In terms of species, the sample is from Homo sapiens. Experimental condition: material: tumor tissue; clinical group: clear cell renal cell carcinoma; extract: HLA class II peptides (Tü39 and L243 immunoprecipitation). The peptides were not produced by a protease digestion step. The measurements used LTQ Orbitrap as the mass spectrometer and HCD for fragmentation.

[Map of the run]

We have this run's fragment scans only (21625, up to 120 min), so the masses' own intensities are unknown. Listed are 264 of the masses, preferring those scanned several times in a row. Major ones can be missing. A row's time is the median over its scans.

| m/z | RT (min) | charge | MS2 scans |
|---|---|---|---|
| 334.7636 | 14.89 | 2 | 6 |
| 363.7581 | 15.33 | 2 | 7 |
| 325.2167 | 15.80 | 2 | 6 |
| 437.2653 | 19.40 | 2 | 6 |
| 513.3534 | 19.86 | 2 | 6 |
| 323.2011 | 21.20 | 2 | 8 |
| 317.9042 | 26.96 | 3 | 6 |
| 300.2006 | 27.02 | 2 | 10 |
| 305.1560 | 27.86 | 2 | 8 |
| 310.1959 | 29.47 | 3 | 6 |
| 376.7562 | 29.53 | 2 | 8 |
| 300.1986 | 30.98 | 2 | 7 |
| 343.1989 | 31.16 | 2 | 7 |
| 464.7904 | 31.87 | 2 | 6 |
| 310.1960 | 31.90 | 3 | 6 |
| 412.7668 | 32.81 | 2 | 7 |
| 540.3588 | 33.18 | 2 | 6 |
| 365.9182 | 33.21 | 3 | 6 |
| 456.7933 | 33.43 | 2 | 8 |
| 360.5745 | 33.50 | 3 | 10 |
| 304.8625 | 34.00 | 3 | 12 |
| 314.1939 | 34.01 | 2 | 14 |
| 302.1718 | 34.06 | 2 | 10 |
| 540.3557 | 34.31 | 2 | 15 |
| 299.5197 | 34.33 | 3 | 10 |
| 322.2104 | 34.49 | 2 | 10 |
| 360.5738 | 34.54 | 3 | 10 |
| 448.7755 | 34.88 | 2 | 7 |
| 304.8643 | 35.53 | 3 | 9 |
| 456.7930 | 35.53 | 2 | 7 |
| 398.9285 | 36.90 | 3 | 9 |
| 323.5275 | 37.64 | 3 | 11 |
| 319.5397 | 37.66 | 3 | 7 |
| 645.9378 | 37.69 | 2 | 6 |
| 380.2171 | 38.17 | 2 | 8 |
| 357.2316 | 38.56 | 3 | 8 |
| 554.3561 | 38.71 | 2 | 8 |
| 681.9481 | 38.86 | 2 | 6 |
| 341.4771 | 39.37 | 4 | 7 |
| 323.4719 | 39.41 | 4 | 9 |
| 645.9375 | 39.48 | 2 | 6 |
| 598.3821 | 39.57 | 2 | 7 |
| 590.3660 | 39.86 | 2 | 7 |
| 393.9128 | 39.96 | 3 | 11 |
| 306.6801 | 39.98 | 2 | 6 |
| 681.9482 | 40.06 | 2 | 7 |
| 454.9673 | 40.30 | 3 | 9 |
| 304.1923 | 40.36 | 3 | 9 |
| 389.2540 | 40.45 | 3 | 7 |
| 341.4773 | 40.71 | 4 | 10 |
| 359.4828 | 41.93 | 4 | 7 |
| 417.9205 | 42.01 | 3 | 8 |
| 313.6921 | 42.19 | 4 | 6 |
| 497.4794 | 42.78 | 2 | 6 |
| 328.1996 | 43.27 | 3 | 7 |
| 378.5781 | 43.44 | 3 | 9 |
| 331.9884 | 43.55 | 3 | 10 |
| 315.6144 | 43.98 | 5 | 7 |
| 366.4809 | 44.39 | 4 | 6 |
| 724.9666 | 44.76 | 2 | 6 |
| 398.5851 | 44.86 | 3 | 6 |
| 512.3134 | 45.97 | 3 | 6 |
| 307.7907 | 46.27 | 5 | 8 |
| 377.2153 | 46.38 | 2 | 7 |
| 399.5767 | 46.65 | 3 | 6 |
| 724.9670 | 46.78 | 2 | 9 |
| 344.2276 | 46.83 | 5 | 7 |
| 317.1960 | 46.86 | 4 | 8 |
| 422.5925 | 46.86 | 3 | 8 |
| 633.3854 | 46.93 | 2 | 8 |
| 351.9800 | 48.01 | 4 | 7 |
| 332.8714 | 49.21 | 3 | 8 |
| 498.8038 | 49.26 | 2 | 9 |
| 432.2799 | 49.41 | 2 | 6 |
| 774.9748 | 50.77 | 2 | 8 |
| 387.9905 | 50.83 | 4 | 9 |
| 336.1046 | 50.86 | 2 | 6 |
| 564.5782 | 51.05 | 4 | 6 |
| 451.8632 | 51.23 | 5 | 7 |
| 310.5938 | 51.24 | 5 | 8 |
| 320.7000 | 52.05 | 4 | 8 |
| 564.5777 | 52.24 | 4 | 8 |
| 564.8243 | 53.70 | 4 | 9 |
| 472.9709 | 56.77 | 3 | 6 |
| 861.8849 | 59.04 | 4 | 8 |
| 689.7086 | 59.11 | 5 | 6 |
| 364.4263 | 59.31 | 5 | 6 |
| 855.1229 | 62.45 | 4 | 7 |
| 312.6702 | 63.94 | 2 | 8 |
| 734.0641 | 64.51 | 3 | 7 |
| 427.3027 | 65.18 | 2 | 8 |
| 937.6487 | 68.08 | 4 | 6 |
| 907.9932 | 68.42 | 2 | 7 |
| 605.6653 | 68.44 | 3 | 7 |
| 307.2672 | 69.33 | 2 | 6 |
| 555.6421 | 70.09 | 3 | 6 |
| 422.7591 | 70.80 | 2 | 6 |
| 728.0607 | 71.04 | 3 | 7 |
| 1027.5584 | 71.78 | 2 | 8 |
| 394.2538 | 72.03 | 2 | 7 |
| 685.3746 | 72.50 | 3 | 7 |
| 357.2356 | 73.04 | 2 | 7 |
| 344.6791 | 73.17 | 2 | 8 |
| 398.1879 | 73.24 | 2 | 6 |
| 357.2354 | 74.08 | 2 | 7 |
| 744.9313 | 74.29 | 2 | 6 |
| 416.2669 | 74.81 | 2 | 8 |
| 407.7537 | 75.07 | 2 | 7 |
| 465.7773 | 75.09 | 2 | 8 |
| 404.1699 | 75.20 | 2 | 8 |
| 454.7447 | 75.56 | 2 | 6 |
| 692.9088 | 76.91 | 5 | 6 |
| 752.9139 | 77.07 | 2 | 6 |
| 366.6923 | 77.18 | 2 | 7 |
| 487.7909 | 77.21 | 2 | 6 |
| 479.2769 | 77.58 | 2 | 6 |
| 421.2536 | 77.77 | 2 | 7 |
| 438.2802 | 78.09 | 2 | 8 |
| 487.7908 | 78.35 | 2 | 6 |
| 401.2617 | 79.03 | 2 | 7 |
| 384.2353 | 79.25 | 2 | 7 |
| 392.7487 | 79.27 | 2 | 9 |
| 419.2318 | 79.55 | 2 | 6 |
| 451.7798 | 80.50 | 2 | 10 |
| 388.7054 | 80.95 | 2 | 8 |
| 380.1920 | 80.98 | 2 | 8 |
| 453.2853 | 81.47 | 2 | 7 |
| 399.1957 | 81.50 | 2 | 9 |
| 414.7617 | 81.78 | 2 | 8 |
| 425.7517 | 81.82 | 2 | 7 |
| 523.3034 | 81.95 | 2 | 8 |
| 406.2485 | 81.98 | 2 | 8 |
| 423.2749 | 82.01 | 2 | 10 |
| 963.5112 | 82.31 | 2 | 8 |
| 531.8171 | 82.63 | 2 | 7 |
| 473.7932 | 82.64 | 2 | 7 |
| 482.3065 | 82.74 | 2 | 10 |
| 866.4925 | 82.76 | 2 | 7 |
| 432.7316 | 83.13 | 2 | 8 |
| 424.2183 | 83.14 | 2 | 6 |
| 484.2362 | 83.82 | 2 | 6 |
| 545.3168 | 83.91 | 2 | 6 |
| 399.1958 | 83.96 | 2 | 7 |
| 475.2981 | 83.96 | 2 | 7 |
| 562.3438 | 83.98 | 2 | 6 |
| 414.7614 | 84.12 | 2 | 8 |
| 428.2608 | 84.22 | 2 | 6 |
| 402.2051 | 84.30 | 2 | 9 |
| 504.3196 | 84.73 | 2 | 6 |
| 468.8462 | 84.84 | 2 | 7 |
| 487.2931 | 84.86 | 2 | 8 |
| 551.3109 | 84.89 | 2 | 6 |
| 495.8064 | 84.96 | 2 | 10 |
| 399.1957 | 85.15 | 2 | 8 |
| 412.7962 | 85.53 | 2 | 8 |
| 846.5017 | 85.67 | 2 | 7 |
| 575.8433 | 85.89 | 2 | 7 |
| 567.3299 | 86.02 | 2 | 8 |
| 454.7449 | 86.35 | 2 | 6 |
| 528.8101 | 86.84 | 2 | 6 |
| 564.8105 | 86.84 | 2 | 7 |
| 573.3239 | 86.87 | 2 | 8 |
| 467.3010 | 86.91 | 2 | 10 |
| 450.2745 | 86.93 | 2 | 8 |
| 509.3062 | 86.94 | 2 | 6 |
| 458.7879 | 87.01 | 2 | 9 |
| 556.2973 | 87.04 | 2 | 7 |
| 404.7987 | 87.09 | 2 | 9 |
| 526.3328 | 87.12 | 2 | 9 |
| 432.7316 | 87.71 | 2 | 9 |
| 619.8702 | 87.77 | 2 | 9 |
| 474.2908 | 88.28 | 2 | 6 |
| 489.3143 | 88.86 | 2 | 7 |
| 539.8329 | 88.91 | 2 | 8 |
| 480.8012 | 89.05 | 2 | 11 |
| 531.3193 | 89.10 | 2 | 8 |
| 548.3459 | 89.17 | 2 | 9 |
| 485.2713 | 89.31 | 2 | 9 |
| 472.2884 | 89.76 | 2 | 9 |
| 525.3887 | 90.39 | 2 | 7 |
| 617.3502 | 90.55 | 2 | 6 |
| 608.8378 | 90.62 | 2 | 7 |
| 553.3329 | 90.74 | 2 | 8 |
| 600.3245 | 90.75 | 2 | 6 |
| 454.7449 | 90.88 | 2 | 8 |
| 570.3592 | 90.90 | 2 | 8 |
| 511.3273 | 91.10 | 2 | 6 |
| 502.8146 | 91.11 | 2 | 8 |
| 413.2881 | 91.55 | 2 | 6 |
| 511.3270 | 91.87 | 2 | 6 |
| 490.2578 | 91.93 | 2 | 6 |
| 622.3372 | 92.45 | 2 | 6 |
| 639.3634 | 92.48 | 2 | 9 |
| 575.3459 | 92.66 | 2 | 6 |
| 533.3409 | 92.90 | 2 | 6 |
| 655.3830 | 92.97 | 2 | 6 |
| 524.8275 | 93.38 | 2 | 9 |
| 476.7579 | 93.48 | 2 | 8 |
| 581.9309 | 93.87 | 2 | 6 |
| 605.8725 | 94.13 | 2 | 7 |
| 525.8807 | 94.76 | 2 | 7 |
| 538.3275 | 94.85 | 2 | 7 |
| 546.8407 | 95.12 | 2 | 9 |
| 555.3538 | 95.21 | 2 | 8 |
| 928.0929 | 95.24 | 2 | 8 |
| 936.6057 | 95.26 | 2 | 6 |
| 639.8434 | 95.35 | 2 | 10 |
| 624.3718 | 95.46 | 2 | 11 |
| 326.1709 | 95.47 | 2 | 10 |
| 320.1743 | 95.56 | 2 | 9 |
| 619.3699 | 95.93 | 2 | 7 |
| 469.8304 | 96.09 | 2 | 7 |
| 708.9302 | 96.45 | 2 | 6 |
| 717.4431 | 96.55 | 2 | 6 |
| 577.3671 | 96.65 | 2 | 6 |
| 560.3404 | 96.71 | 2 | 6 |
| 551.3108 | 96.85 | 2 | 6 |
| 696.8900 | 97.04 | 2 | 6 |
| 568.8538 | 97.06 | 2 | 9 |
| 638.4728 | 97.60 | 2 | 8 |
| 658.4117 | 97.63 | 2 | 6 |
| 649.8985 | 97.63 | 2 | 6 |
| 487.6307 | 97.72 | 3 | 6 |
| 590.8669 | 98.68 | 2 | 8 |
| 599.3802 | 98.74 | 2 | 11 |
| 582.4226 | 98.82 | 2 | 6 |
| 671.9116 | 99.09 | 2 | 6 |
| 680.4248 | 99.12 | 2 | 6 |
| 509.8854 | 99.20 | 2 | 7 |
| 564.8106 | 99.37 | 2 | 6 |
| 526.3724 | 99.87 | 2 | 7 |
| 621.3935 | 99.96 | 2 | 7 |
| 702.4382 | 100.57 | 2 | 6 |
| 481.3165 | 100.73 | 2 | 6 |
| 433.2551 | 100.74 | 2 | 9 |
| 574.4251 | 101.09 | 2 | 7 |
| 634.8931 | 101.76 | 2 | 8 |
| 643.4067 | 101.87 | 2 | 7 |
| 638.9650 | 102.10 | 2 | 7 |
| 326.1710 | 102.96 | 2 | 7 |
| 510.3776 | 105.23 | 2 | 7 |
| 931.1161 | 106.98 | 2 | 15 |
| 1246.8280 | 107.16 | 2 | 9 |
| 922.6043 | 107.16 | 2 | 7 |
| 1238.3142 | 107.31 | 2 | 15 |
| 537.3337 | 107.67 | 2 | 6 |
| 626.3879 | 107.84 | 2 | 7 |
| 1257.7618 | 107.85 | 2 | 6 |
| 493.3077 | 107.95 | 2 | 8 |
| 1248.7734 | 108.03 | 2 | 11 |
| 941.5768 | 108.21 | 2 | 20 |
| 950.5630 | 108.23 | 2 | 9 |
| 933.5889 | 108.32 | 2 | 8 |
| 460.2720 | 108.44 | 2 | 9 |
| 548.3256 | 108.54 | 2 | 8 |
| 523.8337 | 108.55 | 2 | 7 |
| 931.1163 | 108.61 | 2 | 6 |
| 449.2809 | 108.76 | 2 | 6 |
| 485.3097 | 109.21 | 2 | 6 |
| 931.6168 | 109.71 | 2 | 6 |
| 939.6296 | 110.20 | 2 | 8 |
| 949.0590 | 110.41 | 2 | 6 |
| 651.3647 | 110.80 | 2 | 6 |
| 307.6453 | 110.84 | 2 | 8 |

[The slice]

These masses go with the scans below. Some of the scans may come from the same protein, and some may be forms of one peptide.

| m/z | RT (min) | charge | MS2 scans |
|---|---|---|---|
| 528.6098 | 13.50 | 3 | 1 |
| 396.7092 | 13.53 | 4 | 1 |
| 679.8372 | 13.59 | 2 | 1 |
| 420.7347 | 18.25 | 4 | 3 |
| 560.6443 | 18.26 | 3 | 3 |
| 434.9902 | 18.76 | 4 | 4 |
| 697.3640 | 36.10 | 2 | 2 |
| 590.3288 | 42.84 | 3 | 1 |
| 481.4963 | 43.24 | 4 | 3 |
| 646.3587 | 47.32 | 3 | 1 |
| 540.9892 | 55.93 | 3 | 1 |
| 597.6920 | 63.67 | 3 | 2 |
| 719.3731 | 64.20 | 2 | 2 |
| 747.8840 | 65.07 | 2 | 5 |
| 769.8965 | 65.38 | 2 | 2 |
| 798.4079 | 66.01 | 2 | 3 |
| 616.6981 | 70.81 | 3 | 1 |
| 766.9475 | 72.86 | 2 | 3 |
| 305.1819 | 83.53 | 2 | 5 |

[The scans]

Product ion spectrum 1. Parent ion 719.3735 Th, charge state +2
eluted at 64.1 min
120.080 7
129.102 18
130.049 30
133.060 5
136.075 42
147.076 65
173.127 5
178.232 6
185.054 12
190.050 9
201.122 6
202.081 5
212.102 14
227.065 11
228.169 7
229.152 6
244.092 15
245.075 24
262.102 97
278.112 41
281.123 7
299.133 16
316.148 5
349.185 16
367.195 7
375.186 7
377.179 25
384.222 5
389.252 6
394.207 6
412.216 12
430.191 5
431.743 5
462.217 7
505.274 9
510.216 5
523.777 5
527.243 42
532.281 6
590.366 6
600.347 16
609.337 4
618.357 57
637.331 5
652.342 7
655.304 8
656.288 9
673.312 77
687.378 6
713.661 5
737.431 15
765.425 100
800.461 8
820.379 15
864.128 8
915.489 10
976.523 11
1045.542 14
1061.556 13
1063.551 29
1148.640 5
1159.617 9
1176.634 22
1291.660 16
Top candidate: GGYVKLFPNSLDQ [99%]
From: Calreticulin (CALR, P27797)
Annotated peaks:
Imm-F: 120.080
y1-NH3: 130.049
Imm-Y: 136.075
y1: 147.076
int(SL-CO): 173.127
int(SL): 201.122
int(NS): 202.081
int(PN): 212.102
int(VK): 228.169
y2-H2O: 244.092
y2-NH3: 245.075
y2: 262.102
b3: 278.112
int(PNS-H2O): 281.123
int(PNS): 299.133
int(SLD): 316.148
a4: 349.185
y3: 375.186
b4: 377.179
int(KLF): 389.252
int(PNSL): 412.216
int(NSLD): 430.191
b8++: 431.743
y4: 462.217
b5: 505.274
int(PNSLD): 527.243
b10++: 532.281
a6: 590.366
b6-H2O: 600.347
b6: 618.357
b12-H2O++: 637.331
y6-H2O: 655.304
y6-NH3: 656.288
y6: 673.312
a7: 737.431
b7: 765.425
y7: 820.379
b9: 976.523
b10-H2O: 1045.542
y9: 1061.556
b10: 1063.551
a11: 1148.640
b11-NH3: 1159.617
b11: 1176.634
b12: 1291.660

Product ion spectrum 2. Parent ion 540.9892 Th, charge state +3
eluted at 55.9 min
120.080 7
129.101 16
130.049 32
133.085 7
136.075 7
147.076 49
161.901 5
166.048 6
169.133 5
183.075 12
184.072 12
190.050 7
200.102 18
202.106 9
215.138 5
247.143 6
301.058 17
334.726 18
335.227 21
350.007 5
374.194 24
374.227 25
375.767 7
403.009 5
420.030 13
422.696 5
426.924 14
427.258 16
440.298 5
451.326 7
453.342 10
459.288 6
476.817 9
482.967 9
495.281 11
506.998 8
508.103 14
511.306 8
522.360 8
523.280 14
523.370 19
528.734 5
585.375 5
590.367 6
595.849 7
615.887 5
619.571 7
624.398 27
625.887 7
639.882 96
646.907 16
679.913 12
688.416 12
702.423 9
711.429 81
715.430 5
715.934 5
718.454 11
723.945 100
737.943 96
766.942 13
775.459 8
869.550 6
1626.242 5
Top candidate: AQELLRVLRAQPVQ [99%]
From: Gelsolin (GSN, P06396)
Annotated peaks:
y1-NH3: 130.049
y1: 147.076
b2-NH3: 183.075
b2: 200.102
int(VLRA): 440.298
y10++: 590.367
b11++: 639.882
y11++: 646.907
y12-H2O++: 702.423
b13++: 737.943
y13-NH3++: 766.942
y13++: 775.459

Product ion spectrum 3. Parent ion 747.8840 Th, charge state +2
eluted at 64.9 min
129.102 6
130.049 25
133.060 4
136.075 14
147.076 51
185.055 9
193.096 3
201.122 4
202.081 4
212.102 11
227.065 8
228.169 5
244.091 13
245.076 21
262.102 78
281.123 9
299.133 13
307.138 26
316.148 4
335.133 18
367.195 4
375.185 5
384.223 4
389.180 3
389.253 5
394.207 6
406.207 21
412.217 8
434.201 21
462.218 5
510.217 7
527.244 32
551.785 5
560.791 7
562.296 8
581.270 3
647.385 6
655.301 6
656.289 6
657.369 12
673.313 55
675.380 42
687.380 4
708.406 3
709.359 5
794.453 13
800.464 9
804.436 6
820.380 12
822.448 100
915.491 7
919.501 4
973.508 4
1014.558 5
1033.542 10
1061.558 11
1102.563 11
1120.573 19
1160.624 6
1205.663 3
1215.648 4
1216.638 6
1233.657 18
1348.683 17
Compared with scan 1, the neutral mass is about 57.02 Da heavier. The peaks in common include scan 1's y1, y2, y3, y4, y6, y7 and y9. Shifted by that mass: scan 1's b3 to 335.133 (b4 here), b4 to 434.201 (b5 here), b5 to 562.296 (b6 here), b6 to 675.380 (b7 here), b7 to 822.448 (b8 here).
Top candidate: GGGYVKLFPNSLDQ [99%]
From: Calreticulin (CALR, P27797)
Annotated peaks:
y1-NH3: 130.049
Imm-Y: 136.075
y1: 147.076
int(SL): 201.122
int(NS): 202.081
int(PN): 212.102
int(VK): 228.169
y2-H2O: 244.091
y2-NH3: 245.076
y2: 262.102
int(PNS-H2O): 281.123
int(PNS): 299.133
a4: 307.138
int(SLD): 316.148
b4: 335.133
y3: 375.185
int(KLF): 389.253
a5: 406.207
int(PNSL): 412.217
b5: 434.201
y4: 462.218
int(PNSLD): 527.244
b11-H2O++: 551.785
b11++: 560.791
b6: 562.296
a7: 647.385
y6-H2O: 655.301
y6-NH3: 656.289
b7-H2O: 657.369
y6: 673.313
b7: 675.380
a8: 794.453
b8-H2O: 804.436
y7: 820.380
b8: 822.448
b9: 919.501
b10: 1033.542
y9: 1061.558
b11-H2O: 1102.563
b11: 1120.573
y10: 1160.624
a12: 1205.663
b12-H2O: 1215.648
b12-NH3: 1216.638
b12: 1233.657
b13: 1348.683

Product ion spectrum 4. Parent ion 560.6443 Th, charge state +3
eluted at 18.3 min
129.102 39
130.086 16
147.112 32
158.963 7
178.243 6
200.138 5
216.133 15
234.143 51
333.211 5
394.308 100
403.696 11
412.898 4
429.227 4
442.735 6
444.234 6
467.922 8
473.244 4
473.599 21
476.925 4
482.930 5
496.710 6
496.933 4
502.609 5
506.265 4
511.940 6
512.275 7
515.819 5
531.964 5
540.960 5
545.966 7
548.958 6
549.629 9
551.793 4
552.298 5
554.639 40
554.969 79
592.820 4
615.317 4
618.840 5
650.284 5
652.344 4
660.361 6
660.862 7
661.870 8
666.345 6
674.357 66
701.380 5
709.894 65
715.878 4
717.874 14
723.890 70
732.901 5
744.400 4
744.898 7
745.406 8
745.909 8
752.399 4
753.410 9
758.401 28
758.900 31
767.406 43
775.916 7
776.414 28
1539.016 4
Top candidate: SNRYERLKATQVSK [90%]
From: Gelsolin (GSN, P06396)
Annotated peaks:
y1-H2O: 129.102
y1-NH3: 130.086
y1: 147.112
int(KA): 200.138
y2-H2O: 216.133
y2: 234.143
y3: 333.211
b6++: 403.696
y9++: 515.819
precursor-H2O+++: 554.639
precursor-NH3+++: 554.969
b5: 650.284
y11++: 661.870
b11++: 674.357
b12++: 723.890
b13-H2O++: 758.401
b13-H2O++ iso1: 758.900
b13++: 767.406

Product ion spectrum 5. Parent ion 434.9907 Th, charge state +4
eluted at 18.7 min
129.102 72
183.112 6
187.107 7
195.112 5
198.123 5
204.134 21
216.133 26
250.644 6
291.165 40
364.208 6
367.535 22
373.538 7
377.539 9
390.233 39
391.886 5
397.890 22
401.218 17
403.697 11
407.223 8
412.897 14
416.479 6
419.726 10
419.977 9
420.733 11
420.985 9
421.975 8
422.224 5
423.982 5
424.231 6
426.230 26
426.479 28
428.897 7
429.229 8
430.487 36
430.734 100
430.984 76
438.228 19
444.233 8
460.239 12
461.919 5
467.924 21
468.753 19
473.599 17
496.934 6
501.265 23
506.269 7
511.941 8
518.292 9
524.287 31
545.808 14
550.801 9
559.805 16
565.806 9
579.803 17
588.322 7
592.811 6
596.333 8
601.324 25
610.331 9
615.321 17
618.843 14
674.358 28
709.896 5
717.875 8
Against scan 4, this peptide measures about 57.02 Da heavier. The peaks in common include scan 4's b6++ and b11++. Moved by the same mass: that scan's y1 to 204.134 (y2 here), y2 to 291.165 (y3 here), y3 to 390.233 (y4 here).
Top candidate: SNRYERLKATQVSKG [99%]
From: Gelsolin (GSN, P06396)
Annotated peaks:
y2-NH3: 187.107
int(SK-H2O): 198.123
y2: 204.134
int(SK): 216.133
y5-H2O++: 250.644
y3: 291.165
b9+++: 373.538
y4: 390.233
b6++: 403.697
b10+++: 407.223
precursor-H2O++++: 430.487
precursor-NH3++++: 430.734
precursor-NH3++++ iso1: 430.984
b7++: 460.239
y5-NH3: 501.265
b13+++: 511.941
y5: 518.292
b8++: 524.287
b9-H2O++: 550.801
b9++: 559.805
y6-H2O: 601.324
b10++: 610.331
b11++: 674.358

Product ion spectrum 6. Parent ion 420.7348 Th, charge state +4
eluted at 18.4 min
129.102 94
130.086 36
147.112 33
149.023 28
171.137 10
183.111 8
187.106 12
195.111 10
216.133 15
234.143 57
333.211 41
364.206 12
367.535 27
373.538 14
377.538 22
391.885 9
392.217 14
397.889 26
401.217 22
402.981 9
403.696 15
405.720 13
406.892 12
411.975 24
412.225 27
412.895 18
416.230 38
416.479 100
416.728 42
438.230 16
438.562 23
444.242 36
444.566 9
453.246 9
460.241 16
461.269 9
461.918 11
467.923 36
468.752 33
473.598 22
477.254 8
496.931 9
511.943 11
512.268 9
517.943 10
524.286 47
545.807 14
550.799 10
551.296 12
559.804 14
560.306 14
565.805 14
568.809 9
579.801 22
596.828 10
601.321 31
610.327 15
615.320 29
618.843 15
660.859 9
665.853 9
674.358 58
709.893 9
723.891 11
Same neutral mass as scan 4, in a different charge state and at about the same time. Recurring here: scan 4's b6++, b11++, b12++, y1, y2 and y3.
Top candidate: SNRYERLKATQVSK [99%]
From: Gelsolin (GSN, P06396)
Annotated peaks:
y1-H2O: 129.102
y1-NH3: 130.086
y1: 147.112
int(VS): 187.106
y2-H2O: 216.133
y2: 234.143
y3: 333.211
b9+++: 373.538
b6++: 403.696
precursor-H2O++++: 416.230
precursor-NH3++++: 416.479
precursor-NH3++++ iso1: 416.728
y4-NH3: 444.242
b7++: 460.241
y4: 461.269
b13+++: 511.943
b13+++ iso1: 512.268
b8++: 524.286
b9-H2O++: 550.799
b9-NH3++: 551.296
b9++: 559.804
b9++ iso1: 560.306
b10-H2O++: 601.321
b10++: 610.327
b11++: 674.358
b12++: 723.891

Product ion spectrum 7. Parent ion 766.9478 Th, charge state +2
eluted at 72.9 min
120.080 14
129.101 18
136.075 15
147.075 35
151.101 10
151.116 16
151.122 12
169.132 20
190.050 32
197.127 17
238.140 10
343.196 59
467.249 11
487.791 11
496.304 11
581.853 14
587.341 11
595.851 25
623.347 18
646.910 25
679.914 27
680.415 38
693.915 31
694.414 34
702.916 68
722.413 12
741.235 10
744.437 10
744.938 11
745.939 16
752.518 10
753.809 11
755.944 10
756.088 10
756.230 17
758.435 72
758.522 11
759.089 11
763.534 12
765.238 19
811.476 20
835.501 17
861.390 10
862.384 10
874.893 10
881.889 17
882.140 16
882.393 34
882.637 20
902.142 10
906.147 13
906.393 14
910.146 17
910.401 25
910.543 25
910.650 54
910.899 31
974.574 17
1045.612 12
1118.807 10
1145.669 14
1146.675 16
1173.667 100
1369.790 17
Against scan 2, the neutral mass is about 88.06 Da lighter. Shared peaks include scan 2's y1 and y11++. Shifted by that mass, divided by the ion's charge: scan 2's b11++ to 595.851 (b10++ here), b13++ to 693.915 (b12++ here).
Top candidate: [-17.0265]-QELLRVLRAQPVQ [99%]
From: Gelsolin (GSN, P06396)
Annotated peaks:
y1: 147.075
int(PV-CO): 169.132
int(PV): 197.127
y3: 343.196
b4: 467.249
b8-NH3++: 487.791
b8++: 496.304
y10-NH3++: 581.853
b10-NH3++: 587.341
b10++: 595.851
b5: 623.347
y11++: 646.910
b12++: 693.915
a6: 694.414
y12-NH3++: 702.916
b6: 722.413
precursor-NH3++: 758.435
y7: 811.476
b7: 835.501
y8: 910.543
b8-NH3: 974.574
b9-NH3: 1045.612
b10-NH3: 1173.667
b12-NH3: 1369.790

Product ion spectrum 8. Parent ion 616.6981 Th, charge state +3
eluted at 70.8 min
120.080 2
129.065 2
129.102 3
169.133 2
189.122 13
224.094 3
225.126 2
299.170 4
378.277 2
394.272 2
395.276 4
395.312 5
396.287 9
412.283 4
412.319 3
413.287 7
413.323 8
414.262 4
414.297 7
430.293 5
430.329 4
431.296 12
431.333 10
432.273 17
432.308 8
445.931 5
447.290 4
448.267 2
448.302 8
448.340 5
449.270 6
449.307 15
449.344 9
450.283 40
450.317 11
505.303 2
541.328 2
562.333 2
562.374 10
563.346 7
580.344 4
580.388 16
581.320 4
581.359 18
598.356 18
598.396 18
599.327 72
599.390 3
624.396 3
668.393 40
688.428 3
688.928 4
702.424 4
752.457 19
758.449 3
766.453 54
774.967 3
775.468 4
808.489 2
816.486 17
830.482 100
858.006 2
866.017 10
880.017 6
Top candidate: GAQELLRVLRAQPVQVA [90%]
From: Gelsolin (GSN, P06396)
Annotated peaks:
b2: 129.065
y2: 189.122
y3-H2O: 299.170
b12++: 668.393
b14++: 766.453
b15++: 830.482
b16++: 880.017

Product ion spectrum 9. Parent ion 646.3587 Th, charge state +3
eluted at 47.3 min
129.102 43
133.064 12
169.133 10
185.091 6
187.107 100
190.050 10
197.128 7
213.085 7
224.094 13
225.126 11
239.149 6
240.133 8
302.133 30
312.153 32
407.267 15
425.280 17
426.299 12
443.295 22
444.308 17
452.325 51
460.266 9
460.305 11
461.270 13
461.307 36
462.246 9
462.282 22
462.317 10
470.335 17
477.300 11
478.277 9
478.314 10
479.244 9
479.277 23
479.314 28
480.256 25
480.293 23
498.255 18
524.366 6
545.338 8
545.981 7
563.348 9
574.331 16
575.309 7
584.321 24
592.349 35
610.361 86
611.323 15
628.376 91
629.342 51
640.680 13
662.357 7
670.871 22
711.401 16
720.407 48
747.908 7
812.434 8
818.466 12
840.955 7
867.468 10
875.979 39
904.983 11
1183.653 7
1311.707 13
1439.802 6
Top candidate: KQIWRIEGSNKVPVDPA [90%]
From: Gelsolin (GSN, P06396)
Annotated peaks:
y2: 187.107
b2-H2O: 239.149
b2-NH3: 240.133
y3: 302.133
int(PVD): 312.153
y5: 498.255
int(QIWR): 584.321
precursor-NH3+++: 640.680
b11-NH3++: 662.357
b11++: 670.871
b12-H2O++: 711.401
b12++: 720.407
b14++: 818.466
y15++: 840.955
b15-NH3++: 867.468
b15++: 875.979
y16++: 904.983
b12: 1439.802

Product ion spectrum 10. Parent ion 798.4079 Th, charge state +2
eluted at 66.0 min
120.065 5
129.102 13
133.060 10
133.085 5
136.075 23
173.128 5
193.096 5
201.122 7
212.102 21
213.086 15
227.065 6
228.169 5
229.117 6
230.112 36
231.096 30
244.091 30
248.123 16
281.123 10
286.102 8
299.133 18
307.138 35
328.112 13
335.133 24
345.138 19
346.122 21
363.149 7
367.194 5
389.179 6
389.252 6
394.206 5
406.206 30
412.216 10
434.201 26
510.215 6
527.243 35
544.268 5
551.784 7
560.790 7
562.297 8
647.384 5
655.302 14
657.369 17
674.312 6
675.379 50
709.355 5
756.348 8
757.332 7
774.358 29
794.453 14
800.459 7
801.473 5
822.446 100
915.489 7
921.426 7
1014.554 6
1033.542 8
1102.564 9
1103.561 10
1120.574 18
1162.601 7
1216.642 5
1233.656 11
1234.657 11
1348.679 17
Against scan 3, this peptide measures about 101.05 Da heavier. Shared peaks include scan 3's b6, b7, b8, b10, b11, b11++, b12 and b13. Shifted by that mass: that scan's y1 to 248.123 (y2 here), y2 to 363.149 (y3 here), y6 to 774.358 (y7 here), y7 to 921.426 (y8 here), y9 to 1162.601 (y10 here).
Top candidate: GGGYVKLFPNSLDQT [99%]
From: Calreticulin (CALR, P27797)
Annotated peaks:
y1: 120.065
Imm-Y: 136.075
int(SL-CO): 173.128
int(SL): 201.122
int(PN): 212.102
int(VK): 228.169
int(LD): 229.117
y2-H2O: 230.112
y2-NH3: 231.096
int(DQ): 244.091
y2: 248.123
int(PNS-H2O): 281.123
int(PNS): 299.133
a4: 307.138
b4: 335.133
y3-H2O: 345.138
y3-NH3: 346.122
y3: 363.149
int(KLF): 389.252
a5: 406.206
int(PNSL): 412.216
b5: 434.201
int(PNSLD): 527.243
b11-H2O++: 551.784
b11++: 560.790
b6: 562.297
a7: 647.384
int(PNSLDQ): 655.302
b7-H2O: 657.369
b7: 675.379
y7-H2O: 756.348
y7-NH3: 757.332
y7: 774.358
a8: 794.453
b8: 822.446
y8: 921.426
b10: 1033.542
b11-H2O: 1102.564
b11-H2O iso1: 1103.561
b11: 1120.574
y10: 1162.601
b12: 1233.656
b12 iso1: 1234.657
b13: 1348.679

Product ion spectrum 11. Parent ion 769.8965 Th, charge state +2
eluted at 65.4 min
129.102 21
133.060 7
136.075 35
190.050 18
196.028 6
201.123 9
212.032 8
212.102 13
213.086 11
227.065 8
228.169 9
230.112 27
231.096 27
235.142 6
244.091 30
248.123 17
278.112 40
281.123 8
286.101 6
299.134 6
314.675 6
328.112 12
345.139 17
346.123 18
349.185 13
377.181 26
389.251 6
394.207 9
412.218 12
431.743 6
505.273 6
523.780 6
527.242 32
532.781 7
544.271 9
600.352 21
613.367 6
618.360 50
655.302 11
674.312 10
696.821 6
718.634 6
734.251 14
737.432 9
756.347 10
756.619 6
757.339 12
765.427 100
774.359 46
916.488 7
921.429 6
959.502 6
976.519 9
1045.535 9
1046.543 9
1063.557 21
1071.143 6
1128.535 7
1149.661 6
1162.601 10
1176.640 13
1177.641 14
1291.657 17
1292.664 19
Relative to scan 10, the neutral mass is about 57.02 Da lighter. Recurring here: scan 10's y2, y7, y8 and y10. Shifted by that mass: scan 10's b4 to 278.112 (b3 here), b5 to 377.181 (b4 here), b6 to 505.273 (b5 here), b7 to 618.360 (b6 here), b8 to 765.427 (b7 here).
Top candidate: GGYVKLFPNSLDQT [99%]
From: Calreticulin (CALR, P27797)
Annotated peaks:
Imm-Y: 136.075
int(SL): 201.123
int(PN): 212.102
int(VK): 228.169
y2-H2O: 230.112
y2-NH3: 231.096
int(DQ): 244.091
y2: 248.123
b3: 278.112
int(PNS-H2O): 281.123
int(PNS): 299.134
y3-H2O: 345.139
y3-NH3: 346.123
a4: 349.185
b4: 377.181
int(KLF): 389.251
int(PNSL): 412.218
b8++: 431.743
b5: 505.273
int(PNSLD): 527.242
b6-H2O: 600.352
b6: 618.360
int(PNSLDQ): 655.302
a7: 737.432
y7-H2O: 756.347
y7-NH3: 757.339
b7: 765.427
y7: 774.359
y8: 921.429
b9-NH3: 959.502
b9: 976.519
b10-H2O: 1045.535
b10-H2O iso1: 1046.543
b10: 1063.557
y10: 1162.601
b11: 1176.640
b11 iso1: 1177.641
b12: 1291.657
b12 iso1: 1292.664

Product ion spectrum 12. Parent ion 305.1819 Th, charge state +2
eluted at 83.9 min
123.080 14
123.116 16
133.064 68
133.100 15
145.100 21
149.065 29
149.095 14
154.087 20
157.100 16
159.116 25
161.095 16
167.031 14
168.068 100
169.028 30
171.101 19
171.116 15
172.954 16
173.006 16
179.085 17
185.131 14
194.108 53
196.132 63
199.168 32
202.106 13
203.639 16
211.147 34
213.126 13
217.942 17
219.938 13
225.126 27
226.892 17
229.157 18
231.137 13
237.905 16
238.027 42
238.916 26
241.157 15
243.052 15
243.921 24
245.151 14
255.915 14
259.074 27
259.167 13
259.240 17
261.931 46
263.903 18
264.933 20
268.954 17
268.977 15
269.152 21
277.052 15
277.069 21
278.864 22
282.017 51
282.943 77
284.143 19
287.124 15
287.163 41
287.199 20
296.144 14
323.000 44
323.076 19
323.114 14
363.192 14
Top candidate: no reliable match

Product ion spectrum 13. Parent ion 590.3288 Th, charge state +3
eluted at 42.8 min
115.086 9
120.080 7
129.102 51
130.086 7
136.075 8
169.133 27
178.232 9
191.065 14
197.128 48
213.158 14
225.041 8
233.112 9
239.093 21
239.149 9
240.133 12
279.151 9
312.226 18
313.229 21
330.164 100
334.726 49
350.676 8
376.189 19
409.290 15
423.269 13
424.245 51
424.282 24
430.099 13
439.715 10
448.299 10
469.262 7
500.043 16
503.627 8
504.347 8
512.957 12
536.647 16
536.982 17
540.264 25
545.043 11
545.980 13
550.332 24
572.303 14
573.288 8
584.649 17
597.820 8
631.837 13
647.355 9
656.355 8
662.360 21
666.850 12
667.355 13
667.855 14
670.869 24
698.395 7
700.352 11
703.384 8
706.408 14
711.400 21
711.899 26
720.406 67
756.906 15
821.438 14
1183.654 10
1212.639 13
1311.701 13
Against scan 9, this peptide measures about 168.09 Da lighter. Shared peaks include that scan's b11++ and b12++. Moved by the same mass, divided by the ion's charge: that scan's y5 to 330.164 (y3 here), y15++ to 756.906 (y13++ here).
Top candidate: KQIWRIEGSNKVPVD [90%]
From: Gelsolin (GSN, P06396)
Annotated peaks:
b2-H2O++: 120.080
y2: 233.112
b2-H2O: 239.149
b2-NH3: 240.133
y3: 330.164
int(KVPV): 424.282
b7-NH3++: 469.262
precursor-NH3+++: 584.649
b10-H2O++: 597.820
b11-NH3++: 662.360
b11++: 670.869
b12-H2O++: 711.400
b12-H2O++ iso1: 711.899
b12++: 720.406
y13++: 756.906
b10: 1212.639

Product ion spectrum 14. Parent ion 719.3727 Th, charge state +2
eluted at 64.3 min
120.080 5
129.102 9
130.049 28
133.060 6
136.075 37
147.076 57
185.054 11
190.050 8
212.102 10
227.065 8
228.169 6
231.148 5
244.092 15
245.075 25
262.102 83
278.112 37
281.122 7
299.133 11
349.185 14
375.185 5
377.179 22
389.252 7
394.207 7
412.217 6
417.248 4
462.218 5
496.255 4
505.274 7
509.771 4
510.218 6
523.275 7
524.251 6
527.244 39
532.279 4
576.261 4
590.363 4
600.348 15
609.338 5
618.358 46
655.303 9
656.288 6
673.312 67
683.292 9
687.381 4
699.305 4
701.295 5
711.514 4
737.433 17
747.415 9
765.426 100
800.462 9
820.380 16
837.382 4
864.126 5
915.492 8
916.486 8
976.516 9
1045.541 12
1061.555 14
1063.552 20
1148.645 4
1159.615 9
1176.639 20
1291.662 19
The same precursor as scan 1 and at about the same time. The peaks in common include that scan's b12, y1, y2, y3, y4, y6, y7 and y9.
Top candidate: GGYVKLFPNSLDQ [99%]
From: Calreticulin (CALR, P27797)
Annotated peaks:
Imm-F: 120.080
y1-NH3: 130.049
Imm-Y: 136.075
y1: 147.076
int(PN): 212.102
int(VK): 228.169
y2-H2O: 244.092
y2-NH3: 245.075
y2: 262.102
b3: 278.112
int(PNS-H2O): 281.122
int(PNS): 299.133
a4: 349.185
y3: 375.185
b4: 377.179
int(KLF): 389.252
int(PNSL): 412.217
y4: 462.218
b5: 505.274
b10-H2O++: 523.275
int(PNSLD): 527.244
b10++: 532.279
y5: 576.261
a6: 590.363
b6-H2O: 600.348
b6: 618.358
y6-H2O: 655.303
y6-NH3: 656.288
y6: 673.312
a7: 737.433
b7-H2O: 747.415
b7: 765.426
y7: 820.380
b9: 976.516
b10-H2O: 1045.541
y9: 1061.555
b10: 1063.552
a11: 1148.645
b11-NH3: 1159.615
b11: 1176.639
b12: 1291.662

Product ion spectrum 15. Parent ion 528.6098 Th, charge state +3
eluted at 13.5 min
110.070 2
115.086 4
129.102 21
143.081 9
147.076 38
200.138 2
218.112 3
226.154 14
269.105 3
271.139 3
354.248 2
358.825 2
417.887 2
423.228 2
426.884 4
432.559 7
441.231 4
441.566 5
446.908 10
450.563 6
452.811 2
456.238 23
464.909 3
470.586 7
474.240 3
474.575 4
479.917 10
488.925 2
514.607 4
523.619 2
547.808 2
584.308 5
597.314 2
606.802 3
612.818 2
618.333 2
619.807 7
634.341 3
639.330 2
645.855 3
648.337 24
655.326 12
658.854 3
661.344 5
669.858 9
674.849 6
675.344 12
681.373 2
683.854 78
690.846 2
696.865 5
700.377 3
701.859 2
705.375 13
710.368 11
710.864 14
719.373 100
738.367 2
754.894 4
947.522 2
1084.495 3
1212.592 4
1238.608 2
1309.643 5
Top candidate: KPKTNMKHMAGAAAAG [99%]
From: Major prion protein (PRNP, P04156)
Annotated peaks:
Imm-H: 110.070
int(AA-CO): 115.086
int(AA): 143.081
y2: 147.076
y3: 218.112
b2: 226.154
int(HM): 269.105
y4-H2O: 271.139
b3: 354.248
b10++: 584.308
b11++: 612.818
b12-H2O++: 639.330
b12++: 648.337
b13-H2O++: 674.849
b13-NH3++: 675.344
b13++: 683.854
b6: 700.377
b14-H2O++: 710.368
b14-NH3++: 710.864
b14++: 719.373
b15++: 754.894
b8-H2O: 947.522

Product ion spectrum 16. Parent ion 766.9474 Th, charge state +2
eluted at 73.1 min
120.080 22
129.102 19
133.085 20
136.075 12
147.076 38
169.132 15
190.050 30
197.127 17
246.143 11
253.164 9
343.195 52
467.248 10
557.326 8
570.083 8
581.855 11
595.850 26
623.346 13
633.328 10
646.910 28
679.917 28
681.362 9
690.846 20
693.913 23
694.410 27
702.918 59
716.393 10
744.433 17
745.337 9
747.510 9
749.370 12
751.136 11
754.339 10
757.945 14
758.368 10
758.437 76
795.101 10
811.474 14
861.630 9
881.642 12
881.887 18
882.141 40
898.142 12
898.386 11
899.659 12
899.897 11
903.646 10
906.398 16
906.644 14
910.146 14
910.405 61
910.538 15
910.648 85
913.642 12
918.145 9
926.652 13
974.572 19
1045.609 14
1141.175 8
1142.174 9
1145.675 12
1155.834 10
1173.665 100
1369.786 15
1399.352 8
The same precursor as scan 7 and at about the same time. The peaks in common include scan 7's b5, b10++, b12++, y1, y3, y7, y8 and y11++.
Top candidate: [-17.0265]-QELLRVLRAQPVQ [99%]
From: Gelsolin (GSN, P06396)
Annotated peaks:
y1: 147.076
int(PV-CO): 169.132
int(PV): 197.127
y2: 246.143
y3: 343.195
b4: 467.248
y10-NH3++: 581.855
b10++: 595.850
b5: 623.346
y11++: 646.910
y6-NH3: 681.362
b12++: 693.913
b12++ iso1: 694.410
y12-NH3++: 702.918
precursor-H2O++: 757.945
precursor-NH3++: 758.437
y7: 811.474
y8: 910.538
b8-NH3: 974.572
b9-NH3: 1045.609
b10-NH3: 1173.665
b12-NH3: 1369.786

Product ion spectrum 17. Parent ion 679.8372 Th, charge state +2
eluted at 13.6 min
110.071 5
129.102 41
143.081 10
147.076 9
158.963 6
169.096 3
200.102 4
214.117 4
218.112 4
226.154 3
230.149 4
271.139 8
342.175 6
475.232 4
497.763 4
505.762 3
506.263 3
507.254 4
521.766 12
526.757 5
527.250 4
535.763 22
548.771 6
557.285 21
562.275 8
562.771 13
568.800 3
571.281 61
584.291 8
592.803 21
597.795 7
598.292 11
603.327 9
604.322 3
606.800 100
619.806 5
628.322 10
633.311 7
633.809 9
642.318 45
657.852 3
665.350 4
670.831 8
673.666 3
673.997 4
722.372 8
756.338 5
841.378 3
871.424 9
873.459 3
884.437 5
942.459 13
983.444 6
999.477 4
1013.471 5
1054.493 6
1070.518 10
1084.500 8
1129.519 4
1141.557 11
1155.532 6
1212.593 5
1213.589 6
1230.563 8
Compared with scan 15, the neutral mass is about 225.15 Da lighter. Shared peaks include scan 15's y2 and y3. Moved by the same mass, divided by the ion's charge: scan 15's b6 to 475.232 (b4 here), b12++ to 535.763 (b10++ here), b13++ to 571.281 (b11++ here), b14++ to 606.800 (b12++ here), b15++ to 642.318 (b13++ here).
Top candidate: KTNMKHMAGAAAAG [99%]
From: Major prion protein (PRNP, P04156)
Annotated peaks:
Imm-H: 110.071
int(AA): 143.081
y2: 147.076
y3-H2O: 200.102
int(AAA): 214.117
y3: 218.112
b2: 230.149
y4-H2O: 271.139
b4: 475.232
b10-H2O++: 526.757
b10-NH3++: 527.250
b10++: 535.763
b11-H2O++: 562.275
b11-NH3++: 562.771
b11++: 571.281
b12-H2O++: 597.795
b12-NH3++: 598.292
b5: 603.327
b5 iso1: 604.322
b12++: 606.800
b13-H2O++: 633.311
b13-NH3++: 633.809
b13++: 642.318
precursor-H2O++: 670.831
b6-H2O: 722.372
y9: 756.338
b7: 871.424
y10: 884.437
b8: 942.459
b9: 999.477
b10: 1070.518
y12: 1129.519
b11: 1141.557
b12: 1212.593
b12 iso1: 1213.589
y13: 1230.563

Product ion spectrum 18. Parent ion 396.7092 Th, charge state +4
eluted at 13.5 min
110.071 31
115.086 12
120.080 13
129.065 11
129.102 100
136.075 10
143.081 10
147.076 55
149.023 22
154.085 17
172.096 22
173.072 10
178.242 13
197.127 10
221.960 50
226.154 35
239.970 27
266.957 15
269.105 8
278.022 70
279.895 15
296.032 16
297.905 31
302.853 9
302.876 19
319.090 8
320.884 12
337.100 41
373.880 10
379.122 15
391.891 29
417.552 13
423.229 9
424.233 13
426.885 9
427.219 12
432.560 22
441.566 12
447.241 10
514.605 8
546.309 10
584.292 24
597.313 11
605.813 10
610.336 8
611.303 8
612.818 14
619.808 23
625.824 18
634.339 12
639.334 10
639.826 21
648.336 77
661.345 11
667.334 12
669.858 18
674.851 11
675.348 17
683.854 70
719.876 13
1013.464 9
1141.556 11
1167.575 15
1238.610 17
The same neutral mass as scan 15, at another charge and at about the same time. Recurring here: that scan's b2, b11++, b12++, b13++ and y2.
Top candidate: KPKTNMKHMAGAAAAG [90%]
From: Major prion protein (PRNP, P04156)
Annotated peaks:
Imm-H: 110.071
y2-H2O: 129.065
y2: 147.076
b2: 226.154
b12+++: 432.560
b11++: 612.818
b12-H2O++: 639.334
b12-NH3++: 639.826
b12++: 648.336
b13-H2O++: 674.851
b13-NH3++: 675.348
b13++: 683.854

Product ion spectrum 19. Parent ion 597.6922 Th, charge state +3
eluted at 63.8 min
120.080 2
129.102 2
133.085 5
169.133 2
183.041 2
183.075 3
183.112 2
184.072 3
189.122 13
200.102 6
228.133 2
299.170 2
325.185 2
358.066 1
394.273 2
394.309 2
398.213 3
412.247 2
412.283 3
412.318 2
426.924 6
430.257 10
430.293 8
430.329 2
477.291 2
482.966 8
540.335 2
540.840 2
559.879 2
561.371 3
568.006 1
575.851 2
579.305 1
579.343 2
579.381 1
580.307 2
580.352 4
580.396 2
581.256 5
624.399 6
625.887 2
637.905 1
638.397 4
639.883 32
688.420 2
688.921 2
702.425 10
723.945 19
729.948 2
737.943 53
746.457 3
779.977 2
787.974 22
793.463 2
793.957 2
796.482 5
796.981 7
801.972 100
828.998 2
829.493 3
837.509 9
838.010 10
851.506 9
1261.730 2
Against scan 8, the neutral mass is about 57.02 Da lighter. Recurring here: that scan's y2. Moved by the same mass, divided by the ion's charge: that scan's b12++ to 639.883 (b11++ here), b14++ to 737.943 (b13++ here), b15++ to 801.972 (b14++ here), b16++ to 851.506 (b15++ here).
Top candidate: AQELLRVLRAQPVQVA [99%]
From: Gelsolin (GSN, P06396)
Annotated peaks:
b2-NH3: 183.075
y2: 189.122
b2: 200.102
int(VQ): 228.133
y3-H2O: 299.170
int(QPV): 325.185
b9++: 540.335
b9++ iso1: 540.840
b10++: 575.851
b11++: 639.883
b13++: 737.943
y14-NH3++: 787.974
y14++: 796.482
y14++ iso1: 796.981
b14++: 801.972
b15++: 851.506
b11-NH3: 1261.730

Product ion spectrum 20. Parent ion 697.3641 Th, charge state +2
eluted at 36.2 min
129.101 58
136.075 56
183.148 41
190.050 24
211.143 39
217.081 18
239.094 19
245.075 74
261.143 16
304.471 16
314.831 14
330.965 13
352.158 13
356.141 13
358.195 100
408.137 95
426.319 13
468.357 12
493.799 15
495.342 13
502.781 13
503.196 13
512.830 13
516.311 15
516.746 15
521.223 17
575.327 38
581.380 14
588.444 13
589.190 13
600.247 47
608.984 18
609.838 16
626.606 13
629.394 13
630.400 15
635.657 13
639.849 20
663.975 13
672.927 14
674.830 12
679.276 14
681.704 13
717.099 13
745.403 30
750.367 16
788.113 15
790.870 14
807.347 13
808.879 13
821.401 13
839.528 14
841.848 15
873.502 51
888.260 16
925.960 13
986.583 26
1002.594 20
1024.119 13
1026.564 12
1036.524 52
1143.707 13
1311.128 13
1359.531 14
Top candidate: DEYLKTTGKPIE [99%]
From: Annexin A6 (ANXA6, P08133)
Annotated peaks:
Imm-Y: 136.075
int(PI-CO): 183.148
int(PI): 211.143
a2: 217.081
b2: 245.075
y2: 261.143
y3: 358.195
b3: 408.137
y9++: 493.799
b4: 521.223
y10++: 575.327
y11++: 639.849
y7: 745.403
b6: 750.367
y8: 873.502
y9: 986.583
b9: 1036.524

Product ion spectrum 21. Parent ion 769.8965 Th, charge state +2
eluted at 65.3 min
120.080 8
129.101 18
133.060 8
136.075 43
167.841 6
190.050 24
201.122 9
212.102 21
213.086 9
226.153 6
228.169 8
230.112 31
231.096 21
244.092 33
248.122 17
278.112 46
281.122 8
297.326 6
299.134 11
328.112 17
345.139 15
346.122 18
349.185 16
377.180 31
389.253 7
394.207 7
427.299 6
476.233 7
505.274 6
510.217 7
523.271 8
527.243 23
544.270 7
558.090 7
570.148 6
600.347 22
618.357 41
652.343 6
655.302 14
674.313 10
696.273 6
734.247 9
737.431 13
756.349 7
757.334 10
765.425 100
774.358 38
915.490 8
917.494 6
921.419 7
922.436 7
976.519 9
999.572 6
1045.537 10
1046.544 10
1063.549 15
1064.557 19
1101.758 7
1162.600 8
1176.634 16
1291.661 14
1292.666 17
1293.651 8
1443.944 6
The same precursor as scan 11 and at about the same time. The peaks in common include scan 11's b9, b10, b11, b12, y2, y7, y8 and y10.
Top candidate: GGYVKLFPNSLDQT [99%]
From: Calreticulin (CALR, P27797)
Annotated peaks:
Imm-F: 120.080
Imm-Y: 136.075
int(SL): 201.122
int(PN): 212.102
int(VK): 228.169
y2-H2O: 230.112
y2-NH3: 231.096
int(DQ): 244.092
y2: 248.122
b3: 278.112
int(PNS-H2O): 281.122
int(PNS): 299.134
y3-H2O: 345.139
y3-NH3: 346.122
a4: 349.185
b4: 377.180
int(KLF): 389.253
y4: 476.233
b5: 505.274
b10-H2O++: 523.271
int(PNSLD): 527.243
b6-H2O: 600.347
b6: 618.357
int(PNSLDQ): 655.302
a7: 737.431
y7-H2O: 756.349
y7-NH3: 757.334
b7: 765.425
y7: 774.358
y8: 921.419
y8 iso1: 922.436
b9: 976.519
b10-H2O: 1045.537
b10-H2O iso1: 1046.544
b10: 1063.549
b10 iso1: 1064.557
y10: 1162.600
b11: 1176.634
b12: 1291.661
b12 iso1: 1292.666
b12 iso2: 1293.651

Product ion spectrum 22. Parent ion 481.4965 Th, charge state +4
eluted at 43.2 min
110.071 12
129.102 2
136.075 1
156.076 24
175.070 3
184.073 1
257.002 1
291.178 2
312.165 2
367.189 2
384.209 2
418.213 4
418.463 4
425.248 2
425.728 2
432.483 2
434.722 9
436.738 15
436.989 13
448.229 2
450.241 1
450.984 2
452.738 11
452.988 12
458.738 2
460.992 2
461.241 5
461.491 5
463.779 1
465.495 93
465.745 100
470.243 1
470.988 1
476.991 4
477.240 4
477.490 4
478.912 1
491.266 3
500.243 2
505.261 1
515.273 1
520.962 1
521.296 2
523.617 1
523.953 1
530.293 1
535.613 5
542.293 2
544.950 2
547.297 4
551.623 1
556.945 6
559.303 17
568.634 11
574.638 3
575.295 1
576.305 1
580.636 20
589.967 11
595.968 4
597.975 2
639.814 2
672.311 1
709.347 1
Top candidate: DSARFRYLM[+15.9949]GERLGVH [99%]
From: L-lactate dehydrogenase A chain (LDHA, P00338)
Annotated peaks:
Imm-H: 110.071
Imm-Y: 136.075
y1: 156.076
a2: 175.070
y5++: 291.178
y3: 312.165
b6++: 367.189
y7++: 384.209
y4: 425.248
y15++++: 452.738
y15++++ iso1: 452.988
precursor-CH4SO++++: 465.495
precursor-CH4SO++++ iso1: 465.745
precursor-H2O++++: 476.991
precursor-NH3++++: 477.240
precursor-NH3++++ iso1: 477.490
b12+++: 500.243
b8++: 505.261
b14+++: 556.945
b15+++: 589.967

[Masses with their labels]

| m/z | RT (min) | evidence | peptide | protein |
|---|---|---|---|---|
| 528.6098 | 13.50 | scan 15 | KPKTNMKHMAGAAAAG | PRNP |
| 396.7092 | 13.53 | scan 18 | KPKTNMKHMAGAAAAG | PRNP |
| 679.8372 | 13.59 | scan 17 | KTNMKHMAGAAAAG | PRNP |
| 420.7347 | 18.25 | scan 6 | SNRYERLKATQVSK | GSN |
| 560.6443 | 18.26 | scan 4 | SNRYERLKATQVSK | GSN |
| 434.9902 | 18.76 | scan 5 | SNRYERLKATQVSKG | GSN |
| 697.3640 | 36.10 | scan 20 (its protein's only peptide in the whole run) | DEYLKTTGKPIE | ANXA6 (rests on one peptide) |
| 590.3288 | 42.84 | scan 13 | KQIWRIEGSNKVPVD | GSN |
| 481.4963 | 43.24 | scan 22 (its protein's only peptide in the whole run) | DSARFRYLM[+15.9949]GERLGVH | LDHA (rests on one peptide) |
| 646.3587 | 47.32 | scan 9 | KQIWRIEGSNKVPVDPA | GSN |
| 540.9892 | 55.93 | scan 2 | AQELLRVLRAQPVQ | GSN |
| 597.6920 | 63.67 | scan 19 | AQELLRVLRAQPVQVA | GSN |
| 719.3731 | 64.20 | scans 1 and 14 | GGYVKLFPNSLDQ | CALR |
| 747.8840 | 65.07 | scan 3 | GGGYVKLFPNSLDQ | CALR |
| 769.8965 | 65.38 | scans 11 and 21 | GGYVKLFPNSLDQT | CALR |
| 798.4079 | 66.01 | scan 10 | GGGYVKLFPNSLDQT | CALR |
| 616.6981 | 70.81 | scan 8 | GAQELLRVLRAQPVQVA | GSN |
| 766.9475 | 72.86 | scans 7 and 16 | [-17.0265]-QELLRVLRAQPVQ | GSN |
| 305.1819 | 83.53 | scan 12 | unassigned | - |

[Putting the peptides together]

- Scans 1, 3, 10, 11, 14 and 21: 4 peptides of Calreticulin (CALR, P27797). These scans cover residues 106-120 of its 417 residues.
- Scans 2, 4, 5, 6, 7, 8, 9, 13, 16 and 19: 8 peptides of Gelsolin (GSN, P06396). These scans cover residues 232-246, 447-463 and 617-633 of its 782 residues.
- Scans 15, 17 and 18: 2 peptides of Major prion protein (PRNP, P04156). These scans cover residues 104-119 of its 253 residues.